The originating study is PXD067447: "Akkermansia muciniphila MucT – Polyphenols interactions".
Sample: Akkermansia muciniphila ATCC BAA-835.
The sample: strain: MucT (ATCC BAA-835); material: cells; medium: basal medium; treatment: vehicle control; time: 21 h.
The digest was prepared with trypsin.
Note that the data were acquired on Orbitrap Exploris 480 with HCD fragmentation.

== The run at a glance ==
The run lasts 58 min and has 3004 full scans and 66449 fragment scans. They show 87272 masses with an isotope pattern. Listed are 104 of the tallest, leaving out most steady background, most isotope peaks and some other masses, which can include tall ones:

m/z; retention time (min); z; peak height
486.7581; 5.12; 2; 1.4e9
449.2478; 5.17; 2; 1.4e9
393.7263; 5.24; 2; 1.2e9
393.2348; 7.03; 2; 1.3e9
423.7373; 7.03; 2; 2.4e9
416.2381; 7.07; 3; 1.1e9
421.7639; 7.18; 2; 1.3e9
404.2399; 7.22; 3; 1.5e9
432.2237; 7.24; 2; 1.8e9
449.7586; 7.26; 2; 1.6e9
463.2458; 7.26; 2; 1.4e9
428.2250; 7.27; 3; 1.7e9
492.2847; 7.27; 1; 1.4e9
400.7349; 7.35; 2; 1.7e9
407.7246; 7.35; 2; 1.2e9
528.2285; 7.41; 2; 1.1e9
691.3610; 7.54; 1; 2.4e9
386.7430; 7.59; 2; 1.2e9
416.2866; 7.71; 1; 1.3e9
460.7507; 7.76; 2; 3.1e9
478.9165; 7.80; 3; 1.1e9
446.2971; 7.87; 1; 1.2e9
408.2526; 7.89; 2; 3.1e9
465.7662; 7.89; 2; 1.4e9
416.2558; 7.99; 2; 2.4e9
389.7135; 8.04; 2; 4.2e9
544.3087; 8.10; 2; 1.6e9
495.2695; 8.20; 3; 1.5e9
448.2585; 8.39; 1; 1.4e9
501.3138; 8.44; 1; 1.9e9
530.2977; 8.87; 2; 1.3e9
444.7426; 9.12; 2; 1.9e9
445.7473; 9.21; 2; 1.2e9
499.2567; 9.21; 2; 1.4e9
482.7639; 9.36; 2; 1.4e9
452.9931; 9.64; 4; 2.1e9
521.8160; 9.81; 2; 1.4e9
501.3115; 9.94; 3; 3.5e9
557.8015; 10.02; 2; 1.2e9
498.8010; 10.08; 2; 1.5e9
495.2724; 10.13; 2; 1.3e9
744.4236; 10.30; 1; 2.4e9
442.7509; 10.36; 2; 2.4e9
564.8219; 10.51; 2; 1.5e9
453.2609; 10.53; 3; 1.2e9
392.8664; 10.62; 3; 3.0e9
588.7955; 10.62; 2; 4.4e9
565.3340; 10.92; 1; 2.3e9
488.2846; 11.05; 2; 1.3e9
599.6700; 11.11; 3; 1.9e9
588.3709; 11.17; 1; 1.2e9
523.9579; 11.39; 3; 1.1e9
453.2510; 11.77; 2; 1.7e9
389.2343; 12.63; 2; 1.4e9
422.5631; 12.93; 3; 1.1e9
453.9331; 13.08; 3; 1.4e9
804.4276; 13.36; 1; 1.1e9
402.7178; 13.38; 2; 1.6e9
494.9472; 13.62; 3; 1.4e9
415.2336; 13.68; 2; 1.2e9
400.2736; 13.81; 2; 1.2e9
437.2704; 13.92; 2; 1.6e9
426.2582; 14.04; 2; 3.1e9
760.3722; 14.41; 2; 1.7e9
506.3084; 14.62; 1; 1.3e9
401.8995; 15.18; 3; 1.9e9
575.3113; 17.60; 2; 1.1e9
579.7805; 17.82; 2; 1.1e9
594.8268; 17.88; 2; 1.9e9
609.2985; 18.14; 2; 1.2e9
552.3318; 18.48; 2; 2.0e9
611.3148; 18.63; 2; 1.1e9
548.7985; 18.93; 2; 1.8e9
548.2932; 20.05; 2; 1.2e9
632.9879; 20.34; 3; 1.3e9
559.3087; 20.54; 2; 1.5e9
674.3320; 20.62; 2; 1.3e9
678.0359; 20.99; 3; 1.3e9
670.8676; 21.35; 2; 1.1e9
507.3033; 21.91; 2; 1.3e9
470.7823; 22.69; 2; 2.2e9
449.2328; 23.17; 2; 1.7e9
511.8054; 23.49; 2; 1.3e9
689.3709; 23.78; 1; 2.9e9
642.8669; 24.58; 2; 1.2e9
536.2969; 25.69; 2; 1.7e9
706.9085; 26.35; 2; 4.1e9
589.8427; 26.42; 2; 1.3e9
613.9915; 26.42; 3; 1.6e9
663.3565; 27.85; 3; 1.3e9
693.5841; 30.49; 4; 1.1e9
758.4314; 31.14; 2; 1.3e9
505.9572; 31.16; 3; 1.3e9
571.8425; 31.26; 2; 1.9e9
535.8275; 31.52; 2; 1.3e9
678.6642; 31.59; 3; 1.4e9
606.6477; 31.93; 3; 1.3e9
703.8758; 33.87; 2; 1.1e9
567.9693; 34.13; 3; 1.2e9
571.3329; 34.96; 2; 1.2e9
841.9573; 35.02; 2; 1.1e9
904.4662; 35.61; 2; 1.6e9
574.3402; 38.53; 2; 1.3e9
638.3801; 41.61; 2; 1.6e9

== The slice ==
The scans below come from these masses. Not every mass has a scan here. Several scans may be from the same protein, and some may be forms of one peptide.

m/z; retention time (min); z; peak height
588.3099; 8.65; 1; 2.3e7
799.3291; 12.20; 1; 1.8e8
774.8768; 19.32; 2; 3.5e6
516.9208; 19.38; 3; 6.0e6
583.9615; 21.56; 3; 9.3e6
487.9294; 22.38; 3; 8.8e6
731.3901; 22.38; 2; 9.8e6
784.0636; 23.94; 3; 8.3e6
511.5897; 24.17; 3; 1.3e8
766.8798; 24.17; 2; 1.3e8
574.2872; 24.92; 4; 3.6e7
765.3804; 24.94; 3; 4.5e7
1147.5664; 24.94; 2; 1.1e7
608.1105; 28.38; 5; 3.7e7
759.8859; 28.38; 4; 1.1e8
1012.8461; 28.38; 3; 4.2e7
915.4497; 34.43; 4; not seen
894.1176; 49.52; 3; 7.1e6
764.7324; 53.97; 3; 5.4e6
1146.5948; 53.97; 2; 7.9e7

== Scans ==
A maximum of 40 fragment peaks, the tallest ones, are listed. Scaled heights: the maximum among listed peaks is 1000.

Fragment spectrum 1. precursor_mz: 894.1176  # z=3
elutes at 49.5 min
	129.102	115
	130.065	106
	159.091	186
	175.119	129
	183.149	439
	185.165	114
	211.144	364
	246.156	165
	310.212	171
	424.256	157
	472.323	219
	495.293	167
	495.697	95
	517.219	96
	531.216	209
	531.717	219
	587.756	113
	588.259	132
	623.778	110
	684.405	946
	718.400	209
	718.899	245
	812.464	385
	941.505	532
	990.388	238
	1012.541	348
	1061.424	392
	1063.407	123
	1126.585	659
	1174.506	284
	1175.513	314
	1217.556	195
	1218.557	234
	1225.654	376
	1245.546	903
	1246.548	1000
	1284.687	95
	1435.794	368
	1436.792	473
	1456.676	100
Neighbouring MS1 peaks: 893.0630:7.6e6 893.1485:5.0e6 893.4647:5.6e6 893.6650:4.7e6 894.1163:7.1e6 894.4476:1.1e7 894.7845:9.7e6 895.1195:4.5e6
Peptide candidates:
1) ECRNWWDALAPIVNAEQPDLIAR (near certain)
Source protein: Prepilin-type N-terminal cleavage/methylation domain-containing protein (Amuc_0563, B2UPC3)
Ions assigned: 159.091 [immonium W]; 175.119 [y1]; 183.149 [PI-CO internal]; 211.144 [PI internal]; 246.156 [y2]; 310.212 [PIV internal]; 424.256 [PIVN internal]; 472.323 [y4]; 495.293 [PIVNA internal]; 495.697 [b7++]; 531.216 [b8++]; 531.717 [b8++ M+1]; 587.756 [b9++]; 588.259 [b9++ M+1]; 684.405 [y6]; 718.400 [y13++]; 718.899 [y13++ M+1]; 812.464 [y7]; 941.505 [y8]; 990.388 [b7]; 1012.541 [y9]; 1061.424 [b8]; 1126.585 [y10]; 1174.506 [b9]; 1175.513 [b9 M+1]; 1217.556 [a10]; 1218.557 [a10 M+1]; 1225.654 [y11]; 1245.546 [b10]; 1246.548 [b10 M+1]; 1435.794 [y13]; 1436.792 [y13 M+1]

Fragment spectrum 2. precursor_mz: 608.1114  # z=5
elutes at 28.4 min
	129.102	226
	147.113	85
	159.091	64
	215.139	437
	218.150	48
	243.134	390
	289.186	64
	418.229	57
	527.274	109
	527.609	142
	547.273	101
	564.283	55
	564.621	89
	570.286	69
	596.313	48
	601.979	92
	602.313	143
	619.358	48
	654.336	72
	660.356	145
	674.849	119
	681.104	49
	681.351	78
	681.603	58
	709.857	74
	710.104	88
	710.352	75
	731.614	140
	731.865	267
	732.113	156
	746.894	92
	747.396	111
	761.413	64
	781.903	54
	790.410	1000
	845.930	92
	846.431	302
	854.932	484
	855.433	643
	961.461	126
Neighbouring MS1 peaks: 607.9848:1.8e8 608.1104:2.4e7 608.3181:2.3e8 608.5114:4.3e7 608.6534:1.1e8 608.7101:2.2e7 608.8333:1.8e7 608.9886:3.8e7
Peptide candidates:
1) ISDWGKEFAGQNGGKLPSSGMKDSLLSAR (toss-up)
Source protein: Prepilin-type N-terminal cleavage/methylation domain-containing protein (Amuc_0563, B2UPC3), if the peptide is right
Ions assigned: 159.091 [immonium W]; 674.849 [y13++]; 761.413 [y7]
Likely also present: IESGKFAKDWLEEAAK, 3+, precursor 607.99. Ions: 147.113 [y1]; 218.150 [y2]; 243.134 [b2]; 289.186 [y3]; 418.229 [y4]; 547.273 [y5]; 660.356 [y6]; 846.431 [y7]; 961.461 [y8]

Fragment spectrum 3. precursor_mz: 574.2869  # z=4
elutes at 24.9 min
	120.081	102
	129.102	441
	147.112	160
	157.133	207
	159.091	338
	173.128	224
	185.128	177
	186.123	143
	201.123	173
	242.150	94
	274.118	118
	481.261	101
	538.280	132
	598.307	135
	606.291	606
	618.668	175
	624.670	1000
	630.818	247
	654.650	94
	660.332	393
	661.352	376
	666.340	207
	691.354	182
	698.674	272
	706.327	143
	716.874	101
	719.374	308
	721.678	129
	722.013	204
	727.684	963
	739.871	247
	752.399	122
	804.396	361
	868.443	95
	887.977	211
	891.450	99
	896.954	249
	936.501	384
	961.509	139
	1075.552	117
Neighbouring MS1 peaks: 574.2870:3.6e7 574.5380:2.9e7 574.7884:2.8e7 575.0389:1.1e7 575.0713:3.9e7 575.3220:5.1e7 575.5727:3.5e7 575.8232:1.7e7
Peptide candidates:
1) ISDWGKEFAGQNGGKLPSSGMK (near certain)
Source protein: Prepilin-type N-terminal cleavage/methylation domain-containing protein (Amuc_0563, B2UPC3)
Ions assigned: 120.081 [immonium F]; 129.102 [y1-H2O]; 147.112 [y1]; 159.091 [immonium W]; 173.128 [a2]; 186.123 [GK internal]; 201.123 [b2]; 481.261 [y10++]; 538.280 [y11++]; 598.307 [y18+++]; 606.291 [y6]; 630.818 [y13++]; 660.332 [y19+++]; 666.340 [y14++]; 698.674 [y20+++]; 719.374 [y7]; 727.684 [y21+++]; 739.871 [y15++]; 804.396 [y16++]; 868.443 [y17++]; 896.954 [y18++]; 961.509 [y10]; 1075.552 [y11]

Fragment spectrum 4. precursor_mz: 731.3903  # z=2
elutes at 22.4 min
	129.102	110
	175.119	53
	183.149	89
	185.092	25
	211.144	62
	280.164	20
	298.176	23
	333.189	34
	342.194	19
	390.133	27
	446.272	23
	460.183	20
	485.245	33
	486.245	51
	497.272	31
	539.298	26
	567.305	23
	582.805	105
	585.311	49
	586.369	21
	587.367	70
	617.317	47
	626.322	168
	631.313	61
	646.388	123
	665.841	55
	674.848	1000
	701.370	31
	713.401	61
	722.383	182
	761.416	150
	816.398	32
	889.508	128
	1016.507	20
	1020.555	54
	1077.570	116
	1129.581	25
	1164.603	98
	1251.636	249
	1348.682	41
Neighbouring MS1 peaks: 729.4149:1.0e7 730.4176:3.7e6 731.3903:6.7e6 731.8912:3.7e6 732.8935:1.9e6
Peptide candidates:
1) LPSSGMKDSLLSAR (near certain)
Source protein: Prepilin-type N-terminal cleavage/methylation domain-containing protein (Amuc_0563, B2UPC3)
Ions assigned: 175.119 [y1]; 183.149 [a2]; 185.092 [PS internal]; 211.144 [b2]; 280.164 [b3-H2O]; 298.176 [b3]; 333.189 [y3]; 446.272 [y4]; 460.183 [PSSGM internal]; 582.805 [y11++]; 617.317 [y12-H2O++]; 626.322 [y12++]; 646.388 [y6]; 665.841 [y13-H2O++]; 674.848 [y13++]; 701.370 [b7]; 722.383 [p-H2O++]; 761.416 [y7]; 816.398 [b8]; 889.508 [y8]; 1016.507 [b10]; 1020.555 [y9]; 1077.570 [y10]; 1164.603 [y11]; 1251.636 [y12]; 1348.682 [y13]

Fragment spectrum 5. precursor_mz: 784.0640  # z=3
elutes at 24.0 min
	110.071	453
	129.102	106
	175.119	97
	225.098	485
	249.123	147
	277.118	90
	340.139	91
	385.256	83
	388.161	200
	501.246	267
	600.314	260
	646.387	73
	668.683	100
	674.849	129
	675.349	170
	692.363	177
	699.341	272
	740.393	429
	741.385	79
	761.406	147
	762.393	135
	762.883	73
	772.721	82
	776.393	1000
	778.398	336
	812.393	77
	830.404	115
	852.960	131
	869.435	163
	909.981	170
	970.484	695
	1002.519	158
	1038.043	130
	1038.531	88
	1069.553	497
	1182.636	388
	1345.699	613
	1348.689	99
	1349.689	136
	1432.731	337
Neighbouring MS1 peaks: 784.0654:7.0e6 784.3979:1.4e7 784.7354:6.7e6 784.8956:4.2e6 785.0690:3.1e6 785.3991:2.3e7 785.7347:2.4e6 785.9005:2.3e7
Against scan 4, this peptide measures about 888.40 Da heavier. Recurring here: scan 4's y1, y6, y13 and y13++.
Peptide candidates:
1) EFAGQNGGKLPSSGMKDSLLSAR (toss-up)
Source protein: Prepilin-type N-terminal cleavage/methylation domain-containing protein (Amuc_0563, B2UPC3), if the peptide is right
Ions assigned: 175.119 [y1]; 249.123 [a2]; 277.118 [b2]; 646.387 [y6]; 674.849 [y13++]; 675.349 [y13++ M+1]; 778.398 [p-NH3+++]; 1348.689 [y13]; 1349.689 [y13 M+1]

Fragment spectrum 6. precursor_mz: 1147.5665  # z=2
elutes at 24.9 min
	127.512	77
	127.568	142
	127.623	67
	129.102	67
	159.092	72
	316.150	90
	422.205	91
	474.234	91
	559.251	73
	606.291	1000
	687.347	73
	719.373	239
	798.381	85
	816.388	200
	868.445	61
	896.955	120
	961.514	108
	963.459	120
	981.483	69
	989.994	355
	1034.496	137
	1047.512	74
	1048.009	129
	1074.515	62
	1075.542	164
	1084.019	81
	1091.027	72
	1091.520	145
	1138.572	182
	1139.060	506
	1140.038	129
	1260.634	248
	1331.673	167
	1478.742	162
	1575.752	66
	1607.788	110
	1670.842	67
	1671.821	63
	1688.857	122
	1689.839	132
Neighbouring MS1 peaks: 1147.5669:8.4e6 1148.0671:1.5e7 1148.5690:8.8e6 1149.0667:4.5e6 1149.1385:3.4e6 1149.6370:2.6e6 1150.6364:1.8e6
The same neutral mass as scan 3, at another charge and at about the same time. Recurring here: that scan's y6, y7, y10, y17++ and y18++.
Peptide candidates:
1) ISDWGKEFAGQNGGKLPSSGMK (near certain)
Source protein: Prepilin-type N-terminal cleavage/methylation domain-containing protein (Amuc_0563, B2UPC3)
Ions assigned: 129.102 [y1-H2O]; 159.092 [immonium W]; 316.150 [b3]; 422.205 [y4]; 559.251 [b5]; 606.291 [y6]; 687.347 [b6]; 719.373 [y7]; 798.381 [b7-H2O]; 816.388 [b7]; 868.445 [y17++]; 896.955 [y18++]; 961.514 [y10]; 963.459 [b8]; 981.483 [y19-NH3++]; 989.994 [y19++]; 1034.496 [b9]; 1047.512 [y20++]; 1048.009 [y20++ M+1]; 1074.515 [b21++]; 1091.027 [y21++]; 1091.520 [b10]; 1138.572 [p-H2O++]; 1139.060 [p-NH3++]; 1260.634 [y13]; 1331.673 [y14]; 1478.742 [y15]; 1575.752 [b15]; 1607.788 [y16]; 1670.842 [b16-H2O]; 1671.821 [b16-NH3]; 1688.857 [b16]

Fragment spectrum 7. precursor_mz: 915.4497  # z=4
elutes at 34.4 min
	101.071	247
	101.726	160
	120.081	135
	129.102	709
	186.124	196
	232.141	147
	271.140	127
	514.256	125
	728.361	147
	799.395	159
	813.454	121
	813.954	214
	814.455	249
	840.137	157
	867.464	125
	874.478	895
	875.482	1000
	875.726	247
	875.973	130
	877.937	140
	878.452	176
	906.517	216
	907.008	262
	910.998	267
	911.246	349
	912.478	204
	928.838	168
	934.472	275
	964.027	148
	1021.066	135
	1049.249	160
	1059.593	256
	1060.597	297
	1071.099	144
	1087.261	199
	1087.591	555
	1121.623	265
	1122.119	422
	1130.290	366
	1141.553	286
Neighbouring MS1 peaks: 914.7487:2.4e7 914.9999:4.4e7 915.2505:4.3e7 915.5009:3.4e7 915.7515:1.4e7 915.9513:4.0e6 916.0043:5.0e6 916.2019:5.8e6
Peptide candidates: none found
Several fragments fit a peptide of similar m/z: AAQKDDVAIIDFKTTLDGKPVAEAVGKPVGFLEGR, 4+, precursor 914.75. Ions: 232.141 [y2]; 271.140 [b3]; 728.361 [b7]; 799.395 [b8]; 874.478 [y8]; 912.478 [b9]; 1059.593 [y10]

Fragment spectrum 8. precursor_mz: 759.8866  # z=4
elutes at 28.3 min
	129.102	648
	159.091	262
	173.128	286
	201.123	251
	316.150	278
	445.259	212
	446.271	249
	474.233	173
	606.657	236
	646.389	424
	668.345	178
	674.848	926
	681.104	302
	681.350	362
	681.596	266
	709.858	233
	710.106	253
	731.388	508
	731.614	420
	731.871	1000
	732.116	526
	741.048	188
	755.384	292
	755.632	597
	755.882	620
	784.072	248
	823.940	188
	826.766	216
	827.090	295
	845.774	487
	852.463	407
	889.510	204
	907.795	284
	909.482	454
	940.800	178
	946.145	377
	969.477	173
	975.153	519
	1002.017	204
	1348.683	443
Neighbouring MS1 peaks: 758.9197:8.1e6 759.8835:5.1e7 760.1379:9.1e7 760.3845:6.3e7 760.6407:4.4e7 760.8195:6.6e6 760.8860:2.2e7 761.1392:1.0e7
Relative to scan 3, this peptide measures about 742.40 Da heavier. Recurring here: that scan's b2. Shifted by that mass, divided by the ion's charge: that scan's y1 to 889.510 (y8 here), y6 to 1348.683 (y13 here), y10++ to 852.463 (y17++ here), y11++ to 909.482 (y18++ here), y13++ to 1002.017 (y20++ here).
Peptide candidates:
1) ISDWGKEFAGQNGGKLPSSGMKDSLLSAR (near certain)
Source protein: Prepilin-type N-terminal cleavage/methylation domain-containing protein (Amuc_0563, B2UPC3)
Ions assigned: 159.091 [immonium W]; 173.128 [a2]; 201.123 [b2]; 316.150 [b3]; 445.259 [y8++]; 446.271 [y4]; 606.657 [y18+++]; 646.389 [y6]; 668.345 [y20+++]; 674.848 [y13++]; 681.104 [y26++++]; 681.350 [y26++++ M+1]; 681.596 [y26++++ M+2]; 709.858 [y27++++]; 710.106 [y27++++ M+1]; 731.388 [y14++]; 731.614 [y28++++]; 731.871 [y28++++ M+1]; 732.116 [y28++++ M+2]; 741.048 [y22+++]; 755.384 [p-H2O++++]; 755.632 [p-NH3++++]; 755.882 [p-NH3++++ M+1]; 784.072 [y23+++]; 823.940 [y16++]; 826.766 [y24+++]; 845.774 [y25+++]; 852.463 [y17++]; 889.510 [y8]; 907.795 [y26+++]; 909.482 [y18++]; 946.145 [y27+++]; 975.153 [y28+++]; 1002.017 [y20++]; 1348.683 [y13]

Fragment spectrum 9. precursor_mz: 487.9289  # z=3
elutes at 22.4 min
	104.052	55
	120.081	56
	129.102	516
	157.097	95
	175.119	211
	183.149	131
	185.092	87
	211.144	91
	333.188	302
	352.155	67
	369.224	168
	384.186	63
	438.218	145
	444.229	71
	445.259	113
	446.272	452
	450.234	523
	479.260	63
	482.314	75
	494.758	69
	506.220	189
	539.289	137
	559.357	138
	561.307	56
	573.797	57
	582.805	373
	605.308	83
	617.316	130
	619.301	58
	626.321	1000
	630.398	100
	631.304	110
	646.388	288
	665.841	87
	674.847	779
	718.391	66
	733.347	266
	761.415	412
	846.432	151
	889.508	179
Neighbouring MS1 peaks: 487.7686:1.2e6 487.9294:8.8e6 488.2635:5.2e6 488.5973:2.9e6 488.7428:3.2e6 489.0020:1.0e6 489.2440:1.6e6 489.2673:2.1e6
The same neutral mass as scan 4, in a different charge state and at about the same time. Recurring here: that scan's y3, y4, y6, y7, y8, y11++, y12++ and y13++.
Peptide candidates:
1) LPSSGMKDSLLSAR (near certain)
Source protein: Prepilin-type N-terminal cleavage/methylation domain-containing protein (Amuc_0563, B2UPC3)
Ions assigned: 104.052 [immonium M]; 157.097 [PS-CO internal]; 175.119 [y1]; 183.149 [a2]; 185.092 [PS internal]; 211.144 [b2]; 333.188 [y3]; 445.259 [y8++]; 446.272 [y4]; 450.234 [y13+++]; 539.289 [y10++]; 559.357 [y5]; 573.797 [y11-H2O++]; 582.805 [y11++]; 617.316 [y12-H2O++]; 626.321 [y12++]; 646.388 [y6]; 665.841 [y13-H2O++]; 674.847 [y13++]; 761.415 [y7]; 889.508 [y8]
Likely also present: KLNIPCMR, 2+, precursor 487.77. Ions: 506.220 [y4]; 619.301 [y5]; 733.347 [y6]; 846.432 [y7]

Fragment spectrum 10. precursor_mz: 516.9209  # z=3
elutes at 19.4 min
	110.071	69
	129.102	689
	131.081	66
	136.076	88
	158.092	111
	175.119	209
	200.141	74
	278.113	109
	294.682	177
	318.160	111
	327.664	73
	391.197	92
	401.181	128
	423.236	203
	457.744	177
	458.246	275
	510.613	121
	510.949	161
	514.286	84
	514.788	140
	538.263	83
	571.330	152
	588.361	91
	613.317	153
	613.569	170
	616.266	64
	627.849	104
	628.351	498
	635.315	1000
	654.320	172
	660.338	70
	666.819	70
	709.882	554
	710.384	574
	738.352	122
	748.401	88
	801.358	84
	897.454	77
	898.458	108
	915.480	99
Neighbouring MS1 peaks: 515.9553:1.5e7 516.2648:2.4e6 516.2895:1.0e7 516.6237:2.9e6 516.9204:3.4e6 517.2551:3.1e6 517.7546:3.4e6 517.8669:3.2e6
Peptide candidates:
1) NAKEPNM(+15.99)LPDTFR (near certain)
Source protein: Prepilin-type N-terminal cleavage/methylation domain-containing protein (Amuc_0563, B2UPC3)
Ions assigned: 158.092 [a2]; 175.119 [y1]; 318.160 [y5++]; 327.664 [b6++]; 401.181 [b7++]; 423.236 [y3]; 538.263 [y4]; 635.315 [y5]; 654.320 [b6]; 748.401 [y6]; 801.358 [b7]

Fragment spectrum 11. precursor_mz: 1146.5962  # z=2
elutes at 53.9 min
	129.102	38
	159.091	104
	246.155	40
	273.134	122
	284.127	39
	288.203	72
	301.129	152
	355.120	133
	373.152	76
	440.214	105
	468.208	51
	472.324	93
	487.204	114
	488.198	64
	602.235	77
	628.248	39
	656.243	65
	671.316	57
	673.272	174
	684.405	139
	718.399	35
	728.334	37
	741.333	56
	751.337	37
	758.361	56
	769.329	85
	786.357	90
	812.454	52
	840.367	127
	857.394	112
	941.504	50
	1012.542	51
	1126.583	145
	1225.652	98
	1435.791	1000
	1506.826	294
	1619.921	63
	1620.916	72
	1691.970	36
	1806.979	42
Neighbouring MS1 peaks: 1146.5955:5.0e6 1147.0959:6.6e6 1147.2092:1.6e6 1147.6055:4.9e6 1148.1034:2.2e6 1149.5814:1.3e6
Against scan 1, the neutral mass is about 388.15 Da lighter. Shared peaks include scan 1's y4, y6, y8, y9, y10, y11, y13 and y13++. Moved by the same mass: scan 1's b7 to 602.235 (b4 here), b8 to 673.272 (b5 here), b9 to 786.357 (b6 here), b10 to 857.394 (b7 here).
Peptide candidates:
1) NWWDALAPIVNAEQPDLIAR (near certain)
Source protein: Prepilin-type N-terminal cleavage/methylation domain-containing protein (Amuc_0563, B2UPC3)
Ions assigned: 159.091 [immonium W]; 246.155 [y2]; 273.134 [a2]; 301.129 [b2]; 373.152 [WDA internal]; 472.324 [y4]; 487.204 [b3]; 602.235 [b4]; 656.243 [b5-NH3]; 673.272 [b5]; 684.405 [y6]; 718.399 [y13++]; 758.361 [a6]; 769.329 [b6-NH3]; 786.357 [b6]; 840.367 [b7-NH3]; 857.394 [b7]; 941.504 [y8]; 1012.542 [y9]; 1126.583 [y10]; 1225.652 [y11]; 1435.791 [y13]; 1506.826 [y14]; 1619.921 [y15]; 1620.916 [y15 M+1]

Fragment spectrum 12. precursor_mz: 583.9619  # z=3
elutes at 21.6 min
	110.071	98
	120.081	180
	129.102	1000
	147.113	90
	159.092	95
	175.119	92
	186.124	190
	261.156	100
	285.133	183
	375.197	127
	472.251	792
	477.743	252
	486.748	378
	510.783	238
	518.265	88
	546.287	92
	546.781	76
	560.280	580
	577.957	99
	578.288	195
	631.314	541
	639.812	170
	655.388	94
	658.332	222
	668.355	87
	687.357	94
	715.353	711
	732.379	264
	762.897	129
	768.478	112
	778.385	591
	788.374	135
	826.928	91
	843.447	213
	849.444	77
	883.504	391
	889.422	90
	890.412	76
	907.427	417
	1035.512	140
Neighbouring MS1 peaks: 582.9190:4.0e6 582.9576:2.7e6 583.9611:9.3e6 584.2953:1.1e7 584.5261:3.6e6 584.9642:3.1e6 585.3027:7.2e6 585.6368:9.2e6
Peptide candidates:
1) RISDWGKEFAGQNGGK (near certain)
Source protein: Prepilin-type N-terminal cleavage/methylation domain-containing protein (Amuc_0563, B2UPC3)
Ions assigned: 120.081 [immonium F]; 129.102 [y1-H2O]; 147.113 [y1]; 159.092 [immonium W]; 186.124 [y2-H2O]; 261.156 [y3]; 375.197 [y4]; 472.251 [b4]; 477.743 [b8-H2O++]; 486.748 [b8++]; 518.265 [y10++]; 546.781 [y11++]; 560.280 [y6]; 577.957 [p-H2O+++]; 578.288 [p-NH3+++]; 631.314 [y7]; 639.812 [y12++]; 658.332 [b5]; 687.357 [a6]; 715.353 [b6]; 778.385 [y8]; 788.374 [y15-H2O++]; 843.447 [b7]; 889.422 [y9-H2O]; 907.427 [y9]; 1035.512 [y10]

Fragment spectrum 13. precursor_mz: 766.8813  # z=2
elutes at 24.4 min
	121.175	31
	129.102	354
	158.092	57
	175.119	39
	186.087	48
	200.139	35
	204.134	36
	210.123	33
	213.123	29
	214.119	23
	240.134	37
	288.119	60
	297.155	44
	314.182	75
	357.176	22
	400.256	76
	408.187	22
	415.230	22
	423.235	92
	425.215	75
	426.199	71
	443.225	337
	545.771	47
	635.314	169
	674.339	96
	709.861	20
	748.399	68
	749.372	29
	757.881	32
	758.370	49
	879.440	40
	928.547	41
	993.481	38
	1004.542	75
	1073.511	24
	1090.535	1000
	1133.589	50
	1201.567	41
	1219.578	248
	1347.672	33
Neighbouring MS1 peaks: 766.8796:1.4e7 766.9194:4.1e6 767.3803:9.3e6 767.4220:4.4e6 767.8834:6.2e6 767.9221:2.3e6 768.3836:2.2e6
Compared with scan 10, this peptide measures about 15.99 Da lighter. Shared peaks include that scan's y1, y3, y5 and y6.
Peptide candidates:
1) NAKEPNMLPDTFR (near certain)
Source protein: Prepilin-type N-terminal cleavage/methylation domain-containing protein (Amuc_0563, B2UPC3)
Ions assigned: 158.092 [a2]; 175.119 [y1]; 186.087 [b2]; 200.139 [AK internal]; 297.155 [b3-NH3]; 314.182 [b3]; 415.230 [a4]; 423.235 [y3]; 425.215 [b4-H2O]; 426.199 [b4-NH3]; 443.225 [b4]; 545.771 [y9++]; 635.314 [y5]; 674.339 [y11++]; 709.861 [y12++]; 748.399 [y6]; 757.881 [p-H2O++]; 758.370 [p-NH3++]; 879.440 [y7]; 993.481 [y8]; 1073.511 [y9-NH3]; 1090.535 [y9]; 1201.567 [y10-H2O]; 1219.578 [y10]; 1347.672 [y11]
Likely also present: TADLKGGVLYDPVGK, 2+, precursor 766.92. Ions: 204.134 [y2]; 288.119 [b3]; 400.256 [y4]; 1004.542 [y10]; 1133.589 [b11]

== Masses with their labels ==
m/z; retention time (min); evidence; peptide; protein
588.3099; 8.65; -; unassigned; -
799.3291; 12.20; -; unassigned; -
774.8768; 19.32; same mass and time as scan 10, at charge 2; NAKEPNM(+15.99)LPDTFR; Prepilin-type N-terminal cleavage/methylation domain-containing protein (B2UPC3)
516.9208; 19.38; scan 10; NAKEPNM(+15.99)LPDTFR; Prepilin-type N-terminal cleavage/methylation domain-containing protein (B2UPC3)
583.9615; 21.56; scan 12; RISDWGKEFAGQNGGK; Prepilin-type N-terminal cleavage/methylation domain-containing protein (B2UPC3)
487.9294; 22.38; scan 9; LPSSGMKDSLLSAR; Prepilin-type N-terminal cleavage/methylation domain-containing protein (B2UPC3)
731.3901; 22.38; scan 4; LPSSGMKDSLLSAR; Prepilin-type N-terminal cleavage/methylation domain-containing protein (B2UPC3)
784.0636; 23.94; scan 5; EFAGQNGGKLPSSGMKDSLLSAR (uncertain); Prepilin-type N-terminal cleavage/methylation domain-containing protein (B2UPC3), if the peptide is right
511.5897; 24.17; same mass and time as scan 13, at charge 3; NAKEPNMLPDTFR; Prepilin-type N-terminal cleavage/methylation domain-containing protein (B2UPC3)
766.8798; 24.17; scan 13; NAKEPNMLPDTFR; Prepilin-type N-terminal cleavage/methylation domain-containing protein (B2UPC3)
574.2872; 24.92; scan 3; ISDWGKEFAGQNGGKLPSSGMK; Prepilin-type N-terminal cleavage/methylation domain-containing protein (B2UPC3)
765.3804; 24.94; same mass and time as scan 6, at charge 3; ISDWGKEFAGQNGGKLPSSGMK; Prepilin-type N-terminal cleavage/methylation domain-containing protein (B2UPC3)
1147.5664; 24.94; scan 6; ISDWGKEFAGQNGGKLPSSGMK; Prepilin-type N-terminal cleavage/methylation domain-containing protein (B2UPC3)
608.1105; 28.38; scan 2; ISDWGKEFAGQNGGKLPSSGMKDSLLSAR (uncertain); Prepilin-type N-terminal cleavage/methylation domain-containing protein (B2UPC3), if the peptide is right
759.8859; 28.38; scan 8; ISDWGKEFAGQNGGKLPSSGMKDSLLSAR; Prepilin-type N-terminal cleavage/methylation domain-containing protein (B2UPC3)
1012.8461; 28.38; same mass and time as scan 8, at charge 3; ISDWGKEFAGQNGGKLPSSGMKDSLLSAR; Prepilin-type N-terminal cleavage/methylation domain-containing protein (B2UPC3)
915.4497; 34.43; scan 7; unassigned; -
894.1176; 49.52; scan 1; ECRNWWDALAPIVNAEQPDLIAR; Prepilin-type N-terminal cleavage/methylation domain-containing protein (B2UPC3)
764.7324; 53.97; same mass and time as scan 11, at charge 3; NWWDALAPIVNAEQPDLIAR; Prepilin-type N-terminal cleavage/methylation domain-containing protein (B2UPC3)
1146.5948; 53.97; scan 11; NWWDALAPIVNAEQPDLIAR; Prepilin-type N-terminal cleavage/methylation domain-containing protein (B2UPC3)

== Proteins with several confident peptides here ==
- Scans 1, 3, 4, 6, 8, 9, 10, 11, 12 and 13: 7 peptides of Prepilin-type N-terminal cleavage/methylation domain-containing protein (Amuc_0563, B2UPC3). These scans cover residues 54-119 of its 227 residues. Scans 2 and 5 may belong here too.